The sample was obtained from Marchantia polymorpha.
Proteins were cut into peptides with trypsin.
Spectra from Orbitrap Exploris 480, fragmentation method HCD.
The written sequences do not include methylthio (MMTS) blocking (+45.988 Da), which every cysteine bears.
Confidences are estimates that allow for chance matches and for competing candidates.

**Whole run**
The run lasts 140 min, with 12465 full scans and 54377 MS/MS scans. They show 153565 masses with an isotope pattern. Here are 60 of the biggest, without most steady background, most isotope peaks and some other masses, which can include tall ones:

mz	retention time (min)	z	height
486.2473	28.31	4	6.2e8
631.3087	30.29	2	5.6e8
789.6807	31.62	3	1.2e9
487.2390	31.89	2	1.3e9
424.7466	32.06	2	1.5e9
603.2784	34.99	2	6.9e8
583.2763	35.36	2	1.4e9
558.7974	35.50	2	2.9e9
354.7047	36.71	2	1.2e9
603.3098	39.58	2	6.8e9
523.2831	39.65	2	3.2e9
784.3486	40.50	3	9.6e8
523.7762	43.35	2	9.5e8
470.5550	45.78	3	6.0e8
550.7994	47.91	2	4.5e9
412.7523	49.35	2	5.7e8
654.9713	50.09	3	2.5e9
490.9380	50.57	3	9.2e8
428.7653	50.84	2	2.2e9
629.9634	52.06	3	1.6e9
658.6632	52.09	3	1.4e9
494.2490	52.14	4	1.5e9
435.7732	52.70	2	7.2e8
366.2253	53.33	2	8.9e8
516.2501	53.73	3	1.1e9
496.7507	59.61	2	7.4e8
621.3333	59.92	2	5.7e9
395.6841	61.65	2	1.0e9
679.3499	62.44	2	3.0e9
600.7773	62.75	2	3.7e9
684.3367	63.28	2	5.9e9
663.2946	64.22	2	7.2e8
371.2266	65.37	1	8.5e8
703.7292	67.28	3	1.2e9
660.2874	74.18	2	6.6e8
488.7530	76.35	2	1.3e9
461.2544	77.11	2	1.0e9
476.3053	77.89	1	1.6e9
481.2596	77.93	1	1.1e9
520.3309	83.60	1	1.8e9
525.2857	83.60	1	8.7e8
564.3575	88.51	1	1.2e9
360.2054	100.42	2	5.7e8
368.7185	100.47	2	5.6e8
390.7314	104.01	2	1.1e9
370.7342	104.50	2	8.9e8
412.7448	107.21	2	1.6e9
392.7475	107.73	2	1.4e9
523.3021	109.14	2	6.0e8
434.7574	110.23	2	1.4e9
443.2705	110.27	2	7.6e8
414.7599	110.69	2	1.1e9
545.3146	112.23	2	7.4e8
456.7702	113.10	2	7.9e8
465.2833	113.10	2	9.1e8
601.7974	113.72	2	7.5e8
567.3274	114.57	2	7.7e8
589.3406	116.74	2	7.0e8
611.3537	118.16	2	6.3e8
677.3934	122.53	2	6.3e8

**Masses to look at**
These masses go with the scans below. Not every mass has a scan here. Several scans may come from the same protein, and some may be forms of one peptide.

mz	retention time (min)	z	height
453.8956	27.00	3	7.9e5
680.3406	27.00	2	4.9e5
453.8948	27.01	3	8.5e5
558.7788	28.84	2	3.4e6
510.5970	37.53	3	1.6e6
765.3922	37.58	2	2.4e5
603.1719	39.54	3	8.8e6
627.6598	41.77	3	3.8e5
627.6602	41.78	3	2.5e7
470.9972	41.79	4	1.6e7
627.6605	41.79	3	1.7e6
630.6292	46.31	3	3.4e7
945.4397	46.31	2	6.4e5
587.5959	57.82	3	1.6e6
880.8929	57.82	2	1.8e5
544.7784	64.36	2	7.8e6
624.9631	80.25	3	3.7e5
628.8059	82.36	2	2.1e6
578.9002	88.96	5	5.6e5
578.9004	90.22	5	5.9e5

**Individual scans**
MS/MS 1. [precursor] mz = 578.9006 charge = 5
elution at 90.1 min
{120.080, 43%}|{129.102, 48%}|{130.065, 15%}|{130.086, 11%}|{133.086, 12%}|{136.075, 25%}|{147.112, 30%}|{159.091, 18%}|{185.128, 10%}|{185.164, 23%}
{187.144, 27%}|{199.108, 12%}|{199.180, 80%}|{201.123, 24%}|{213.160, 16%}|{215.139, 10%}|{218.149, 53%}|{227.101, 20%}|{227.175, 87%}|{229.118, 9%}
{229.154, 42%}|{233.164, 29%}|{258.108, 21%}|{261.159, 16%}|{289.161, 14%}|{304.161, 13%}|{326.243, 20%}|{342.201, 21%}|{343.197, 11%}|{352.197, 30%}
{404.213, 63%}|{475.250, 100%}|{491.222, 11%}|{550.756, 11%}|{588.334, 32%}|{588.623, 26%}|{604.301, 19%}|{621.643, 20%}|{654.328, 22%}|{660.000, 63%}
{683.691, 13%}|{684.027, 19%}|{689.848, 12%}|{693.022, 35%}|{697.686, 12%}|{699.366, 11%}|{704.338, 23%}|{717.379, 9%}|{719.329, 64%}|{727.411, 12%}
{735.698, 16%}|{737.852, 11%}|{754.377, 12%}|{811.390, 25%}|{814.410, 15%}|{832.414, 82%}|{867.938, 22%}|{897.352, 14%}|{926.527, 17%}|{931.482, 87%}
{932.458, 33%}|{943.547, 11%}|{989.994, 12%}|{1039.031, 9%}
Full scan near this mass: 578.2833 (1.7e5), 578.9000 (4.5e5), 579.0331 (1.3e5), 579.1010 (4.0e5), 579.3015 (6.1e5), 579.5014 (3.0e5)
Peptide matches:
1. TLHGLDKPGTSAEAENLKDVPELAGEAK (confidence 0.99)
Protein: Plasma membrane ATPase (Mp_3g12390, A0AAF6B024)
Annotated peaks: 147.11 y1, 218.15 y2, 404.21 y4, 475.25 y5, 588.33 y6, 717.38 y7, 215.14 b2, 352.20 b3, 654.33 b13^2, 689.85 b14^2, 754.38 b15^2, 811.39 b16^2, 867.94 b17^2, 660.00 b19^3, 1039.03 b20^2, 693.02 b20^3, 129.10 y1-H2O, 130.09 y1-NH3, 201.12 y2-NH3, 699.37 y7-H2O, 187.14 a2, 258.11 int. AGE, 343.20 int. KDV

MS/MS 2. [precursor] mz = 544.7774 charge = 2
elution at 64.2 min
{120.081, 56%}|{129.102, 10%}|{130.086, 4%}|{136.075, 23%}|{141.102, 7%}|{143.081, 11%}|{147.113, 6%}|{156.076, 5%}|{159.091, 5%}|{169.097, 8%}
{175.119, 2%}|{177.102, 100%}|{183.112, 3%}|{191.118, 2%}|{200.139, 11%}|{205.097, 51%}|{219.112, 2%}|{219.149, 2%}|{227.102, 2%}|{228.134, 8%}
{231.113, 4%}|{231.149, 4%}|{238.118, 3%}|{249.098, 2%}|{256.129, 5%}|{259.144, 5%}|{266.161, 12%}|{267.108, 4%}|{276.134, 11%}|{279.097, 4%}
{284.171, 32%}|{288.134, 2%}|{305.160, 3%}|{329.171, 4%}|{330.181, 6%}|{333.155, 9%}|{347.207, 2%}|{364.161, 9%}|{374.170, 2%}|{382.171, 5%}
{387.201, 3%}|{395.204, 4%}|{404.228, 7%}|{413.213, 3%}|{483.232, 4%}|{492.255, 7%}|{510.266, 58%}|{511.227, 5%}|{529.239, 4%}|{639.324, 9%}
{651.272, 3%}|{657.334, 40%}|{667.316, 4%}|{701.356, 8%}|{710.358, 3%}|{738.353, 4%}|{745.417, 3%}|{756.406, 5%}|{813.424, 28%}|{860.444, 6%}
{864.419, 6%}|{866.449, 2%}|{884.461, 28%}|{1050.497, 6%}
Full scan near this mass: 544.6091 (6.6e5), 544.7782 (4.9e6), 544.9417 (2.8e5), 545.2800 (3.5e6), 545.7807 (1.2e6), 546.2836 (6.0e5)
Peptide matches:
1. GFAGVFPEHK (confidence 0.99)
Protein: Plasma membrane ATPase (Mp_3g12390, A0AAF6B024)
Annotated peaks: 147.11 y1, 284.17 y2, 413.21 y3, 510.27 y4, 657.33 y5, 329.17 y5^2, 756.41 y6, 813.42 y7, 884.46 y8, 205.10 b2, 276.13 b3, 333.16 b4, 129.10 y1-H2O, 130.09 y1-NH3, 266.16 y2-H2O, 395.20 y3-H2O, 492.26 y4-H2O, 639.32 y5-H2O, 866.45 y8-H2O, 177.10 a2, 305.16 a4, 191.12 int. FA-CO, 219.11 int. FA, 227.10 int. PE, 228.13 int. AGV, 249.10 int. EH-H2O, 267.11 int. EH, 364.16 int. PEH, 374.17 int. FPE, 511.23 int. FPEH, 120.08 imm(F)

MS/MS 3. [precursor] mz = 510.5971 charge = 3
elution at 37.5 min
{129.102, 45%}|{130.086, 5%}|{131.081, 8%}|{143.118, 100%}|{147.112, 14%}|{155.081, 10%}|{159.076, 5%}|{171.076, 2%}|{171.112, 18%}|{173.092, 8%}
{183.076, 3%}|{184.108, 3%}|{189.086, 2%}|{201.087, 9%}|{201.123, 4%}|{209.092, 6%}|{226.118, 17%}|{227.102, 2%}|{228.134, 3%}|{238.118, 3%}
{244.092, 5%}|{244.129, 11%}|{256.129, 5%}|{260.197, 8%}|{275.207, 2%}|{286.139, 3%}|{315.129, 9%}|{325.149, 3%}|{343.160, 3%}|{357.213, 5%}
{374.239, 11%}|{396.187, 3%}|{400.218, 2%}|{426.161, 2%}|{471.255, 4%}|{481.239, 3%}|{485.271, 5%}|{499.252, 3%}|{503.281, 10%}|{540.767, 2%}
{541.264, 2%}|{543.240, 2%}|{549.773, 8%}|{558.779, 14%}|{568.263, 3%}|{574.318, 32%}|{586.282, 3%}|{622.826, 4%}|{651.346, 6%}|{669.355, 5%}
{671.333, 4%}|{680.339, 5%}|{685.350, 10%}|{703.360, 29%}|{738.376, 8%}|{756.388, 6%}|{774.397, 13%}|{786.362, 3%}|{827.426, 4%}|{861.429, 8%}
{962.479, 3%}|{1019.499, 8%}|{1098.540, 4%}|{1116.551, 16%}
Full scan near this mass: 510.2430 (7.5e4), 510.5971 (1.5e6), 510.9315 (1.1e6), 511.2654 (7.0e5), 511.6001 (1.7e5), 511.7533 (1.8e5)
Peptide matches:
1. GLDKPGTSAEAENLK (confidence 0.99)
Protein: Plasma membrane ATPase (Mp_3g12390, A0AAF6B024)
Annotated peaks: 147.11 y1, 260.20 y2, 374.24 y3, 503.28 y4, 574.32 y5, 703.36 y6, 774.40 y7, 861.43 y8, 962.48 y9, 1019.50 y10, 1116.55 y11, 558.78 y11^2, 622.83 y12^2, 680.34 y13^2, 171.11 b2, 286.14 b3, 669.36 b7, 756.39 b8, 827.43 b9, 129.10 y1-H2O, 130.09 y1-NH3, 357.21 y3-NH3, 485.27 y4-H2O, 685.35 y6-H2O, 1098.54 y11-H2O, 549.77 y11-H2O^2, 671.33 y13-H2O^2, 651.35 b7-H2O, 738.38 b8-H2O, 143.12 a2, 131.08 int. GT-CO, 155.08 int. PG, 159.08 int. GT, 171.08 int. TS-H2O, 173.09 int. AE-CO, 183.08 int. AE-H2O, 189.09 int. TS, 201.09 int. AE, 228.13 int. NL, 238.12 int. PGT-H2O, 244.09 int. EN, 244.13 int. DK, 256.13 int. PGT, 315.13 int. AEN, 343.16 int. PGTS, 543.24 int. PGTSAE

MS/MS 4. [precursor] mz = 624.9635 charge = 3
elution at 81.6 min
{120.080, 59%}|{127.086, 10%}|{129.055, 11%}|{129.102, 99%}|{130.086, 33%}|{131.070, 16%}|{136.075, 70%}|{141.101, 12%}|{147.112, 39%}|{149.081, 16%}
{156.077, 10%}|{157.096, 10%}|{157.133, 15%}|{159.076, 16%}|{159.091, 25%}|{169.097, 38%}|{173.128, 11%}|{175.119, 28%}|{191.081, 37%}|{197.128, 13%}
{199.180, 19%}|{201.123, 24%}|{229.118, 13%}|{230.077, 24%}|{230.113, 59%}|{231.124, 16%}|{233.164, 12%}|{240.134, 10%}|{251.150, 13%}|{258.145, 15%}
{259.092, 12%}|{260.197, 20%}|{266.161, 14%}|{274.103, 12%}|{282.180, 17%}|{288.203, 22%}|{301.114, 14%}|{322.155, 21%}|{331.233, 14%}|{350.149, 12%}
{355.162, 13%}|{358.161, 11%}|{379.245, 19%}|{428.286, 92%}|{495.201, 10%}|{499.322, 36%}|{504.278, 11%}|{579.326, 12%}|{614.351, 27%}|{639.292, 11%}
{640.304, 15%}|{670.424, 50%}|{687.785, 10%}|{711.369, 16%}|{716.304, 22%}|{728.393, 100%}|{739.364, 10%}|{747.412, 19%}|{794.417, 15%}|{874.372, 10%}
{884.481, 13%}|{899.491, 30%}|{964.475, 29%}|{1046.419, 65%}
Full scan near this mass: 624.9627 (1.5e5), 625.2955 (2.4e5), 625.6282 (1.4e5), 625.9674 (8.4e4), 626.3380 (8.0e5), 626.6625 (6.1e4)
Peptide matches:
1. KHICGMTGDGVNDAPALK (confidence 0.99)
Protein: Plasma membrane ATPase (Mp_3g12390, A0AAF6B024)
Annotated peaks: 147.11 y1, 260.20 y2, 331.23 y3, 428.29 y4, 499.32 y5, 614.35 y6, 728.39 y7, 884.48 y9, 266.16 b2, 379.25 b3, 716.30 b6, 874.37 b8, 495.20 b9^2, 1046.42 b10, 687.79 b13^2, 129.10 y1-H2O, 130.09 y1-NH3, 711.37 y7-NH3, 230.08 int. GDG, 240.13 int. APA, 274.10 int. TGD, 282.18 int. PAL, 301.11 int. NDA, 355.16 int. DAPA

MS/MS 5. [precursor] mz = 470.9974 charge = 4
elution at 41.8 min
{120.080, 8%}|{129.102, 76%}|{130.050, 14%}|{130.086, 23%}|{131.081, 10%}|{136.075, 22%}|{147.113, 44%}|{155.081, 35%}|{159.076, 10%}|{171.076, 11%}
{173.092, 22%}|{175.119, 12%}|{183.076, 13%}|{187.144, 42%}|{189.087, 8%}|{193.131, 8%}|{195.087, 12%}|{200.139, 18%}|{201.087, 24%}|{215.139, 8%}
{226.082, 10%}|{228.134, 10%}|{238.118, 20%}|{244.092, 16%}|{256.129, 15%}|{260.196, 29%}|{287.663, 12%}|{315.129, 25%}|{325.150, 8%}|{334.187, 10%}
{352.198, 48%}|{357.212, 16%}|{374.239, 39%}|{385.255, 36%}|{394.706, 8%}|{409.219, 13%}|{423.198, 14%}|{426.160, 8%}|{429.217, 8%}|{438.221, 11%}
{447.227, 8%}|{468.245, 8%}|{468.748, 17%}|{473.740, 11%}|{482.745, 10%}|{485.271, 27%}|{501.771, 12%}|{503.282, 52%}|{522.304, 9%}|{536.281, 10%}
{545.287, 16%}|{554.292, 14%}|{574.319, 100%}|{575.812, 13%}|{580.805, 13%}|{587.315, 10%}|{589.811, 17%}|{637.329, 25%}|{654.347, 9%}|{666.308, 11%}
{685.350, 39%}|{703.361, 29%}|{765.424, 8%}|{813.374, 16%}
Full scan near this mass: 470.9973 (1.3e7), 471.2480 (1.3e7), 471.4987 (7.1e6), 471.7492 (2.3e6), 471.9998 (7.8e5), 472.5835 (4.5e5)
Against scan 3, the neutral mass is about 351.19 Da heavier. Shared peaks include that scan's y1, y2, y3, y4, y5 and y6. Moved by the same mass: scan 3's b2 to 522.30 (b5 here), b3 to 637.33 (b6 here).
Peptide matches:
1. TLHGLDKPGTSAEAENLK (confidence 0.99)
Protein: Plasma membrane ATPase (Mp_3g12390, A0AAF6B024)
Annotated peaks: 147.11 y1, 260.20 y2, 374.24 y3, 503.28 y4, 574.32 y5, 287.66 y5^2, 703.36 y6, 215.14 b2, 352.20 b3, 409.22 b4, 522.30 b5, 637.33 b6, 765.42 b7, 554.29 b11^2, 589.81 b12^2, 129.10 y1-H2O, 130.09 y1-NH3, 357.21 y3-NH3, 485.27 y4-H2O, 685.35 y6-H2O, 334.19 b3-H2O, 501.77 b10-H2O^2, 545.29 b11-H2O^2, 580.81 b12-H2O^2, 187.14 a2, 131.08 int. GT-CO, 155.08 int. PG, 159.08 int. GT, 171.08 int. TS-H2O, 173.09 int. AE-CO, 183.08 int. AE-H2O, 189.09 int. TS, 195.09 int. HG, 200.14 int. NL-CO, 201.09 int. AE, 226.08 int. EN-H2O, 228.13 int. NL, 238.12 int. PGT-H2O, 244.09 int. EN, 256.13 int. PGT, 315.13 int. AEN, 423.20 int. HGLD

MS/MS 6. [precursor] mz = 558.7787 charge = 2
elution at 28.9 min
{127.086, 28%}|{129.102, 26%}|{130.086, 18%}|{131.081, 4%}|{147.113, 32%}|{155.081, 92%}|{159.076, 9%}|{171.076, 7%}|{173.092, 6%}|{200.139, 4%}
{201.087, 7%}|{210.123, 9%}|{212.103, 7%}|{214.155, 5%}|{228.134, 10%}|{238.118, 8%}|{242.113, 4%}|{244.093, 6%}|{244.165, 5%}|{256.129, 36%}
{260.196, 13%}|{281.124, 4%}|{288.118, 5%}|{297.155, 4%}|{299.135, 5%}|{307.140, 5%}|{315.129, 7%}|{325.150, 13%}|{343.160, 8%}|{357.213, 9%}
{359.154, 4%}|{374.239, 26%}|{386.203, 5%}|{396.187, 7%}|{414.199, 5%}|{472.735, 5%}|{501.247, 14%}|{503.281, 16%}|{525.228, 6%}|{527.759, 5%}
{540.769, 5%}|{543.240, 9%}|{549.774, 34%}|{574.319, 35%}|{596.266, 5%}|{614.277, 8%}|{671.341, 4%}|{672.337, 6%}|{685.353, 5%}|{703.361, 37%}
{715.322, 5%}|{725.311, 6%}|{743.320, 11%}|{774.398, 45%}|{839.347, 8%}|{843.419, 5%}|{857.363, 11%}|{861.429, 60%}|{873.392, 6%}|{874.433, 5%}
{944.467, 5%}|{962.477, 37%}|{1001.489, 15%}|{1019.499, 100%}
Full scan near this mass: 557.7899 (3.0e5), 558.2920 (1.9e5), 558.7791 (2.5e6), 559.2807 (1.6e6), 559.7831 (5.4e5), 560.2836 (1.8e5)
Against scan 3, the neutral mass is about 413.23 Da lighter. Shared peaks include scan 3's y3, y4, y5, y6, y7, y8, y9 and y10. Shifted by that mass: that scan's b7 to 256.13 (b3 here), b8 to 343.16 (b4 here), b9 to 414.20 (b5 here).
Peptide matches:
1. PGTSAEAENLK (confidence 0.99)
Protein: Plasma membrane ATPase (Mp_3g12390, A0AAF6B024)
Annotated peaks: 147.11 y1, 260.20 y2, 374.24 y3, 503.28 y4, 574.32 y5, 703.36 y6, 774.40 y7, 861.43 y8, 962.48 y9, 1019.50 y10, 155.08 b2, 256.13 b3, 343.16 b4, 414.20 b5, 543.24 b6, 614.28 b7, 743.32 b8, 857.36 b9, 129.10 y1-H2O, 130.09 y1-NH3, 357.21 y3-NH3, 685.35 y6-H2O, 843.42 y8-H2O, 944.47 y9-H2O, 472.74 y9-H2O^2, 1001.49 y10-H2O, 501.25 y10-H2O^2, 238.12 b3-H2O, 325.15 b4-H2O, 396.19 b5-H2O, 525.23 b6-H2O, 596.27 b7-H2O, 725.31 b8-H2O, 839.35 b9-H2O, 127.09 a2, 228.13 a3, 386.20 a5, 715.32 a8, 549.77 prec-H2O^2, 131.08 int. GT-CO, 159.08 int. GT, 173.09 int. AE-CO, 201.09 int. AE, 244.09 int. EN, 288.12 int. SAE, 315.13 int. AEN, 359.15 int. SAEA

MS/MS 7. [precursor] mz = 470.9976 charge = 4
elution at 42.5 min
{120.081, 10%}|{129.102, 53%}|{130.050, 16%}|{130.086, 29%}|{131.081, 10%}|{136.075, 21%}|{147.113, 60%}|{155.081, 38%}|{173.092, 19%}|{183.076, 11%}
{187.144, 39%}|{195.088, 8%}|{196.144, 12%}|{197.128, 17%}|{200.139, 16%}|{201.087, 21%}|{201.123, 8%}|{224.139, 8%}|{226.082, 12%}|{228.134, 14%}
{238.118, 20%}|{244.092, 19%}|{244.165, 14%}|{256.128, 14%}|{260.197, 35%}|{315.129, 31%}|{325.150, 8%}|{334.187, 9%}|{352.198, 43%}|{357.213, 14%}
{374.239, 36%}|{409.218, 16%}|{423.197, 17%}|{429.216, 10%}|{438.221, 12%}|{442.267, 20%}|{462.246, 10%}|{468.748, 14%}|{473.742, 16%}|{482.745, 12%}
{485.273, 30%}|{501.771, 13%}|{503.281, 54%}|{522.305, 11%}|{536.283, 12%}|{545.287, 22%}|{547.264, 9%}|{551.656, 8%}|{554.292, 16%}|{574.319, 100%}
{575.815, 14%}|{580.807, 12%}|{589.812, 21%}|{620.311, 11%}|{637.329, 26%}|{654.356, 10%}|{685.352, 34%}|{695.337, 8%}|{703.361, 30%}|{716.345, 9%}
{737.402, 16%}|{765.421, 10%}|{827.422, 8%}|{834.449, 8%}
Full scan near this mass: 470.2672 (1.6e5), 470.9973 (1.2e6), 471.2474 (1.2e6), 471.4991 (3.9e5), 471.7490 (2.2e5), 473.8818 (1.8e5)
The same precursor as scan 5. The peaks in common include scan 5's b11^2, b12^2, y1, y2, y3, y4, y5 and y6.
Peptide matches:
1. TLHGLDKPGTSAEAENLK (confidence 0.99)
Protein: Plasma membrane ATPase (Mp_3g12390, A0AAF6B024)
Annotated peaks: 147.11 y1, 260.20 y2, 374.24 y3, 503.28 y4, 574.32 y5, 703.36 y6, 352.20 b3, 409.22 b4, 522.31 b5, 637.33 b6, 765.42 b7, 554.29 b11^2, 589.81 b12^2, 129.10 y1-H2O, 130.09 y1-NH3, 357.21 y3-NH3, 485.27 y4-H2O, 685.35 y6-H2O, 197.13 b2-H2O, 334.19 b3-H2O, 501.77 b10-H2O^2, 545.29 b11-H2O^2, 580.81 b12-H2O^2, 187.14 a2, 155.08 int. PG, 173.09 int. AE-CO, 183.08 int. AE-H2O, 195.09 int. HG, 200.14 int. NL-CO, 201.09 int. AE, 226.08 int. EN-H2O, 228.13 int. NL, 238.12 int. PGT-H2O, 244.09 int. EN, 256.13 int. PGT, 315.13 int. AEN, 423.20 int. HGLD

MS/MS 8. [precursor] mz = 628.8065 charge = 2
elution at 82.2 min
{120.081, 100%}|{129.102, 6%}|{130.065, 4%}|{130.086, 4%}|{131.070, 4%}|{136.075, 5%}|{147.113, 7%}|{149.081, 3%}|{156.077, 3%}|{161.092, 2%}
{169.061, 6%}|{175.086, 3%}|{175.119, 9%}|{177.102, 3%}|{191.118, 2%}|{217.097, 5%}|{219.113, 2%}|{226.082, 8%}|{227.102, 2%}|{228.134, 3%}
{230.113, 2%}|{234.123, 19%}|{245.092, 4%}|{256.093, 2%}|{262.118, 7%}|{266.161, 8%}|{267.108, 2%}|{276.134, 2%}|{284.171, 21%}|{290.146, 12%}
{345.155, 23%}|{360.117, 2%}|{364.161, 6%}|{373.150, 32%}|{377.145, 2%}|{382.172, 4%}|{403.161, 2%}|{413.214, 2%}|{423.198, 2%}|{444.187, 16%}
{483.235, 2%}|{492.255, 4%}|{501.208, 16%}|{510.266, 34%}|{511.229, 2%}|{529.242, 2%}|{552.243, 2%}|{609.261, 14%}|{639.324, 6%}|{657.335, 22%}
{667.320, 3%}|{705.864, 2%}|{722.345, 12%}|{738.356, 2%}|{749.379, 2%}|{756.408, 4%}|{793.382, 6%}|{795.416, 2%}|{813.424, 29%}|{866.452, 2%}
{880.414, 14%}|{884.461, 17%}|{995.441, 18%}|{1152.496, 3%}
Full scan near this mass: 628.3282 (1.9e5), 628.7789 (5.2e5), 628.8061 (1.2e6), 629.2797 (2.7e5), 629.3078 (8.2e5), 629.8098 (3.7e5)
Compared with scan 2, this peptide measures about 168.06 Da heavier. The peaks in common include that scan's y1, y2, y3, y4, y5, y6, y7 and y8. Moved by the same mass: that scan's b2 to 373.15 (b4 here), b3 to 444.19 (b5 here), b4 to 501.21 (b6 here).
Peptide matches:
1. AD(-18.01)GFAGVFPEHK (confidence 0.90)
Protein: Plasma membrane ATPase (Mp_3g12390, A0AAF6B024)
Annotated peaks: 147.11 y1, 284.17 y2, 413.21 y3, 510.27 y4, 657.34 y5, 756.41 y6, 813.42 y7, 884.46 y8, 169.06 b2, 226.08 b3, 373.15 b4, 444.19 b5, 501.21 b6, 129.10 y1-H2O, 130.09 y1-NH3, 266.16 y2-H2O, 492.26 y4-H2O, 639.32 y5-H2O, 795.42 y7-H2O, 866.45 y8-H2O, 345.16 a4, 191.12 int. FA-CO, 219.11 int. FA, 227.10 int. PE, 228.13 int. AGV, 267.11 int. EH, 276.13 int. GFA, 364.16 int. PEH, 511.23 int. FPEH, 120.08 imm(F)

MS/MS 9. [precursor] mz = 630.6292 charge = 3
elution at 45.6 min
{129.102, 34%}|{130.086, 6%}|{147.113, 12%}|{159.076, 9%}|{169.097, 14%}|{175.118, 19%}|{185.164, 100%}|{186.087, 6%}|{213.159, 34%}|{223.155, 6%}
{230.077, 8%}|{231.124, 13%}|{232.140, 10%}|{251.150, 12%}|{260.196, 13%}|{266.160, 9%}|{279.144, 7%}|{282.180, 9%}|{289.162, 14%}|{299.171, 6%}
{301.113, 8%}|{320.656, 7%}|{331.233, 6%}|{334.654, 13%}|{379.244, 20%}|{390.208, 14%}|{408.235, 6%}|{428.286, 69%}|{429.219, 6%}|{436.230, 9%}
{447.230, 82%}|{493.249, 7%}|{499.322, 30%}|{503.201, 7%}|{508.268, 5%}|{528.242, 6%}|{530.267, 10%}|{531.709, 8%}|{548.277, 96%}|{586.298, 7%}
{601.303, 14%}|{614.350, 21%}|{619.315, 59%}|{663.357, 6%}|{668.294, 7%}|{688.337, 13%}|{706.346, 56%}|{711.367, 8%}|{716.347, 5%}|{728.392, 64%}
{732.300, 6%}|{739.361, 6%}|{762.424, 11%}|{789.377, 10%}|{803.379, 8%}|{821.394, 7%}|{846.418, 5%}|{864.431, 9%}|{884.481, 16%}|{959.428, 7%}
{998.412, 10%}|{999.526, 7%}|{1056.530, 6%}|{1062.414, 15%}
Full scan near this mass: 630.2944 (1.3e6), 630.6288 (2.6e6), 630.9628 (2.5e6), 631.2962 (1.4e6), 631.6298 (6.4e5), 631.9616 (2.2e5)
Peptide matches:
1. KHICGM(+15.99)TGDGVNDAPALK picked at isotope +1 (confidence 0.99)
Protein: Plasma membrane ATPase (Mp_3g12390, A0AAF6B024)
Annotated peaks: 147.11 y1, 260.20 y2, 331.23 y3, 428.29 y4, 499.32 y5, 614.35 y6, 728.39 y7, 884.48 y9, 1056.53 y11, 266.16 b2, 379.24 b3, 528.24 b4, 732.30 b6, 503.20 b9^2, 1062.41 b10, 531.71 b10^2, 129.10 y1-H2O, 130.09 y1-NH3, 711.37 y7-NH3, 998.41 b10-CH4SO, 230.08 int. GDG, 282.18 int. PAL, 301.11 int. NDA

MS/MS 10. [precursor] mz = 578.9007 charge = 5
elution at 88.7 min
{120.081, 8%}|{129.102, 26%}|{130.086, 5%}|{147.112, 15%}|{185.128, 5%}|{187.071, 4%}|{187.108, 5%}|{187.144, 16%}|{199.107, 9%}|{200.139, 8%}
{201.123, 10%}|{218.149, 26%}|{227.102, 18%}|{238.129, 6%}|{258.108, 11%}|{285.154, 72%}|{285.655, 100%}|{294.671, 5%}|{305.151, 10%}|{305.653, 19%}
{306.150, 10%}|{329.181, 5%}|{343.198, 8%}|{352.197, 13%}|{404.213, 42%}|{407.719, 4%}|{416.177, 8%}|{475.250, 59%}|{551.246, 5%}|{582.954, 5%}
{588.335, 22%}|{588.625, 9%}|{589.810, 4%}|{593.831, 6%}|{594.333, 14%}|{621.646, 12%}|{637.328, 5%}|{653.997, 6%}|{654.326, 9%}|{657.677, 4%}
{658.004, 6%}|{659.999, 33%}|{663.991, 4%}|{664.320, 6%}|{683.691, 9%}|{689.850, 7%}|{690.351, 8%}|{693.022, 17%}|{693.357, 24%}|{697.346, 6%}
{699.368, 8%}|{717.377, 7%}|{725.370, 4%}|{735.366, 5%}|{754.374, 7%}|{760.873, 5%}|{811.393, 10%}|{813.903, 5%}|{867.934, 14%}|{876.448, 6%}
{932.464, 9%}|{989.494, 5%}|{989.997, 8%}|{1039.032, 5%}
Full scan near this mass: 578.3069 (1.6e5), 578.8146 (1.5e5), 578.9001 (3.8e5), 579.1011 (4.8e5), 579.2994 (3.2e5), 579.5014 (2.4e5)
Same precursor as scan 1. Shared peaks include scan 1's b20^2, b20^3, y1, y2, y4, y5, y6 and y7.
Peptide matches:
1. TLHGLDKPGTSAEAENLKDVPELAGEAK (confidence 0.99)
Protein: Plasma membrane ATPase (Mp_3g12390, A0AAF6B024)
Annotated peaks: 147.11 y1, 218.15 y2, 404.21 y4, 475.25 y5, 238.13 y5^2, 588.34 y6, 294.67 y6^2, 717.38 y7, 407.72 y8^2, 658.00 y19^3, 352.20 b3, 637.33 b6, 589.81 b12^2, 654.33 b13^2, 689.85 b14^2, 754.37 b15^2, 811.39 b16^2, 867.93 b17^2, 989.49 b19^2, 660.00 b19^3, 1039.03 b20^2, 693.02 b20^3, 725.37 b21^3, 129.10 y1-H2O, 130.09 y1-NH3, 200.14 y2-H2O, 201.12 y2-NH3, 329.18 y3-H2O, 699.37 y7-H2O, 187.14 a2, 185.13 int. LA, 187.07 int. GE, 199.11 int. PE-CO, 227.10 int. PE, 258.11 int. AGE, 343.20 int. KDV, 690.35 b14^2 M+1, 693.36 b20^3 M+1, 990.00 b19^2 M+1

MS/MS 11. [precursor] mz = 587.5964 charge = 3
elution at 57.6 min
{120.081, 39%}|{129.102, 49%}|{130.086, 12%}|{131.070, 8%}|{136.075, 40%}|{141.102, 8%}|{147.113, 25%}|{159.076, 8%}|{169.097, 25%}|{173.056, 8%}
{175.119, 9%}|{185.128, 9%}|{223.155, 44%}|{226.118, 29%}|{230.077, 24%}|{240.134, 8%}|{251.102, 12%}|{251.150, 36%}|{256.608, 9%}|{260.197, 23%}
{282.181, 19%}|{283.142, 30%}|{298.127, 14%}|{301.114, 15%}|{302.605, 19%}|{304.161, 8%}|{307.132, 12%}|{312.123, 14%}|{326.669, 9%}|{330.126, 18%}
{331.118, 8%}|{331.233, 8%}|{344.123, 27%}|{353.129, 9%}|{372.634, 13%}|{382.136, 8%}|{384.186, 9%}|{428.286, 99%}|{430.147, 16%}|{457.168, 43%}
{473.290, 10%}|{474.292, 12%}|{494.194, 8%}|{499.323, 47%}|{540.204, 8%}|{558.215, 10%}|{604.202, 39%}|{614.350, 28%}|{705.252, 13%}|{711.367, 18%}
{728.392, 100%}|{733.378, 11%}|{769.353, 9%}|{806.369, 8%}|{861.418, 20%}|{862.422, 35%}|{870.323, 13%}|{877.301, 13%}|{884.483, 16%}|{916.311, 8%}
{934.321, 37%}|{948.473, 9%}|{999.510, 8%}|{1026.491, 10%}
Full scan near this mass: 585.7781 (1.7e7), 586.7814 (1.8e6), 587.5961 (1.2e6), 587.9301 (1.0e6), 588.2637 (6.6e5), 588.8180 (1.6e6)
Relative to scan 4, this peptide measures about 112.10 Da lighter. The peaks in common include that scan's y1, y2, y3, y4, y5, y6, y7 and y9. Shifted by that mass: that scan's b6 to 604.20 (b5 here), b10 to 934.32 (b9 here).
Peptide matches:
1. HICGM(+15.99)TGDGVNDAPALK (confidence 0.99)
Protein: Plasma membrane ATPase (Mp_3g12390, A0AAF6B024)
Annotated peaks: 147.11 y1, 260.20 y2, 331.23 y3, 428.29 y4, 499.32 y5, 614.35 y6, 728.39 y7, 884.48 y9, 999.51 y10, 251.15 b2, 457.17 b4, 604.20 b5, 302.61 b5^2, 705.25 b6, 353.13 b6^2, 877.30 b8, 934.32 b9, 129.10 y1-H2O, 130.09 y1-NH3, 711.37 y7-NH3, 382.14 b3-H2O, 540.20 b5-CH4SO, 344.12 b6-H2O^2, 372.63 b7-H2O^2, 430.15 b8-H2O^2, 870.32 b9-CH4SO, 916.31 b9-H2O, 223.16 a2, 141.10 int. AP-CO, 159.08 int. TG, 169.10 int. AP, 173.06 int. GD, 185.13 int. AL, 230.08 int. ND, 240.13 int. APA, 282.18 int. PAL, 301.11 int. NDA

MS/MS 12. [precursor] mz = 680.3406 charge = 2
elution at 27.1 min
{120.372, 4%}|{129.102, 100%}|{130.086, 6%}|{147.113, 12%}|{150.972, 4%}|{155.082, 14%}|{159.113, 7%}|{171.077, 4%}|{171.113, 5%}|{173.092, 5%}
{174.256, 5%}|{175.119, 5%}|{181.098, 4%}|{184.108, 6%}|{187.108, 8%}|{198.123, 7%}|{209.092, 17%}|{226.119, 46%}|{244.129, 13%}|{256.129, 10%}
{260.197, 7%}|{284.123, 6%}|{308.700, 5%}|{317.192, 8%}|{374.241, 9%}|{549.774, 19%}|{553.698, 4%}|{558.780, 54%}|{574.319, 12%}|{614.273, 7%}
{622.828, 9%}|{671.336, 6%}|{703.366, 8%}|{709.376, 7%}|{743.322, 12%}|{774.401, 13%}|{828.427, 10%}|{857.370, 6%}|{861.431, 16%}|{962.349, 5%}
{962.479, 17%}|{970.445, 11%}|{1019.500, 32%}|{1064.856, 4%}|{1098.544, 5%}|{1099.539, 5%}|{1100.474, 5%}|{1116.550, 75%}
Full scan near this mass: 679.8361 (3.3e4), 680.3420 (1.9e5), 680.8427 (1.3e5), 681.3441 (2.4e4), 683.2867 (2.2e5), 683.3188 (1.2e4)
Against scan 3, this peptide measures about 170.10 Da lighter. The peaks in common include that scan's y6, y7, y8, y9, y10, y11, y11^2 and y12^2.
Peptide matches:
1. DKPGTSAEAENLK (confidence 0.99)
Protein: Plasma membrane ATPase (Mp_3g12390, A0AAF6B024)
Annotated peaks: 147.11 y1, 260.20 y2, 374.24 y3, 574.32 y5, 703.37 y6, 774.40 y7, 861.43 y8, 962.48 y9, 1019.50 y10, 1116.55 y11, 558.78 y11^2, 622.83 y12^2, 244.13 b2, 129.10 y1-H2O, 130.09 y1-NH3, 1098.54 y11-H2O, 549.77 y11-H2O^2, 226.12 b2-H2O, 671.34 prec-H2O^2, 155.08 int. PG, 256.13 int. PGT, 1099.54 y11-H2O M+1

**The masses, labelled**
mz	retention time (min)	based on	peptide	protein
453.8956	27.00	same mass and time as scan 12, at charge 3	DKPGTSAEAENLK	Plasma membrane ATPase (A0AAF6B024)
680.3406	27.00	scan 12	DKPGTSAEAENLK	Plasma membrane ATPase (A0AAF6B024)
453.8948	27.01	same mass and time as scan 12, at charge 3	DKPGTSAEAENLK	Plasma membrane ATPase (A0AAF6B024)
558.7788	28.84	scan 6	PGTSAEAENLK	Plasma membrane ATPase (A0AAF6B024)
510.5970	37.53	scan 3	GLDKPGTSAEAENLK	Plasma membrane ATPase (A0AAF6B024)
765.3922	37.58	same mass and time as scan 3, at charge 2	GLDKPGTSAEAENLK	Plasma membrane ATPase (A0AAF6B024)
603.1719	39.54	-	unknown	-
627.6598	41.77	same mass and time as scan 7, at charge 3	TLHGLDKPGTSAEAENLK	Plasma membrane ATPase (A0AAF6B024)
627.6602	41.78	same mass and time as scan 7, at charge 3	TLHGLDKPGTSAEAENLK	Plasma membrane ATPase (A0AAF6B024)
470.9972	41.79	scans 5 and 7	TLHGLDKPGTSAEAENLK	Plasma membrane ATPase (A0AAF6B024)
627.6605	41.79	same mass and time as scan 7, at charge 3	TLHGLDKPGTSAEAENLK	Plasma membrane ATPase (A0AAF6B024)
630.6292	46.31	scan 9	KHICGM(+15.99)TGDGVNDAPALK picked at isotope +1	Plasma membrane ATPase (A0AAF6B024)
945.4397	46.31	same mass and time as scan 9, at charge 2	KHICGM(+15.99)TGDGVNDAPALK picked at isotope +1	Plasma membrane ATPase (A0AAF6B024)
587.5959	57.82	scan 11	HICGM(+15.99)TGDGVNDAPALK	Plasma membrane ATPase (A0AAF6B024)
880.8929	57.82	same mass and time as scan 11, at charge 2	HICGM(+15.99)TGDGVNDAPALK	Plasma membrane ATPase (A0AAF6B024)
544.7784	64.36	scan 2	GFAGVFPEHK	Plasma membrane ATPase (A0AAF6B024)
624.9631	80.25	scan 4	KHICGMTGDGVNDAPALK	Plasma membrane ATPase (A0AAF6B024)
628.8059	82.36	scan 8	AD(-18.01)GFAGVFPEHK	Plasma membrane ATPase (A0AAF6B024)
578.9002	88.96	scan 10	TLHGLDKPGTSAEAENLKDVPELAGEAK	Plasma membrane ATPase (A0AAF6B024)
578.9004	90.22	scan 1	TLHGLDKPGTSAEAENLKDVPELAGEAK	Plasma membrane ATPase (A0AAF6B024)

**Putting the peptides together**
- Scans 1, 2, 3, 4, 5, 6, 7, 8, 9, 10, 11 and 12: 9 peptides of Plasma membrane ATPase (Mp_3g12390, A0AAF6B024). These scans cover residues 562-573, 584-601 and 885-912 of its 952 residues.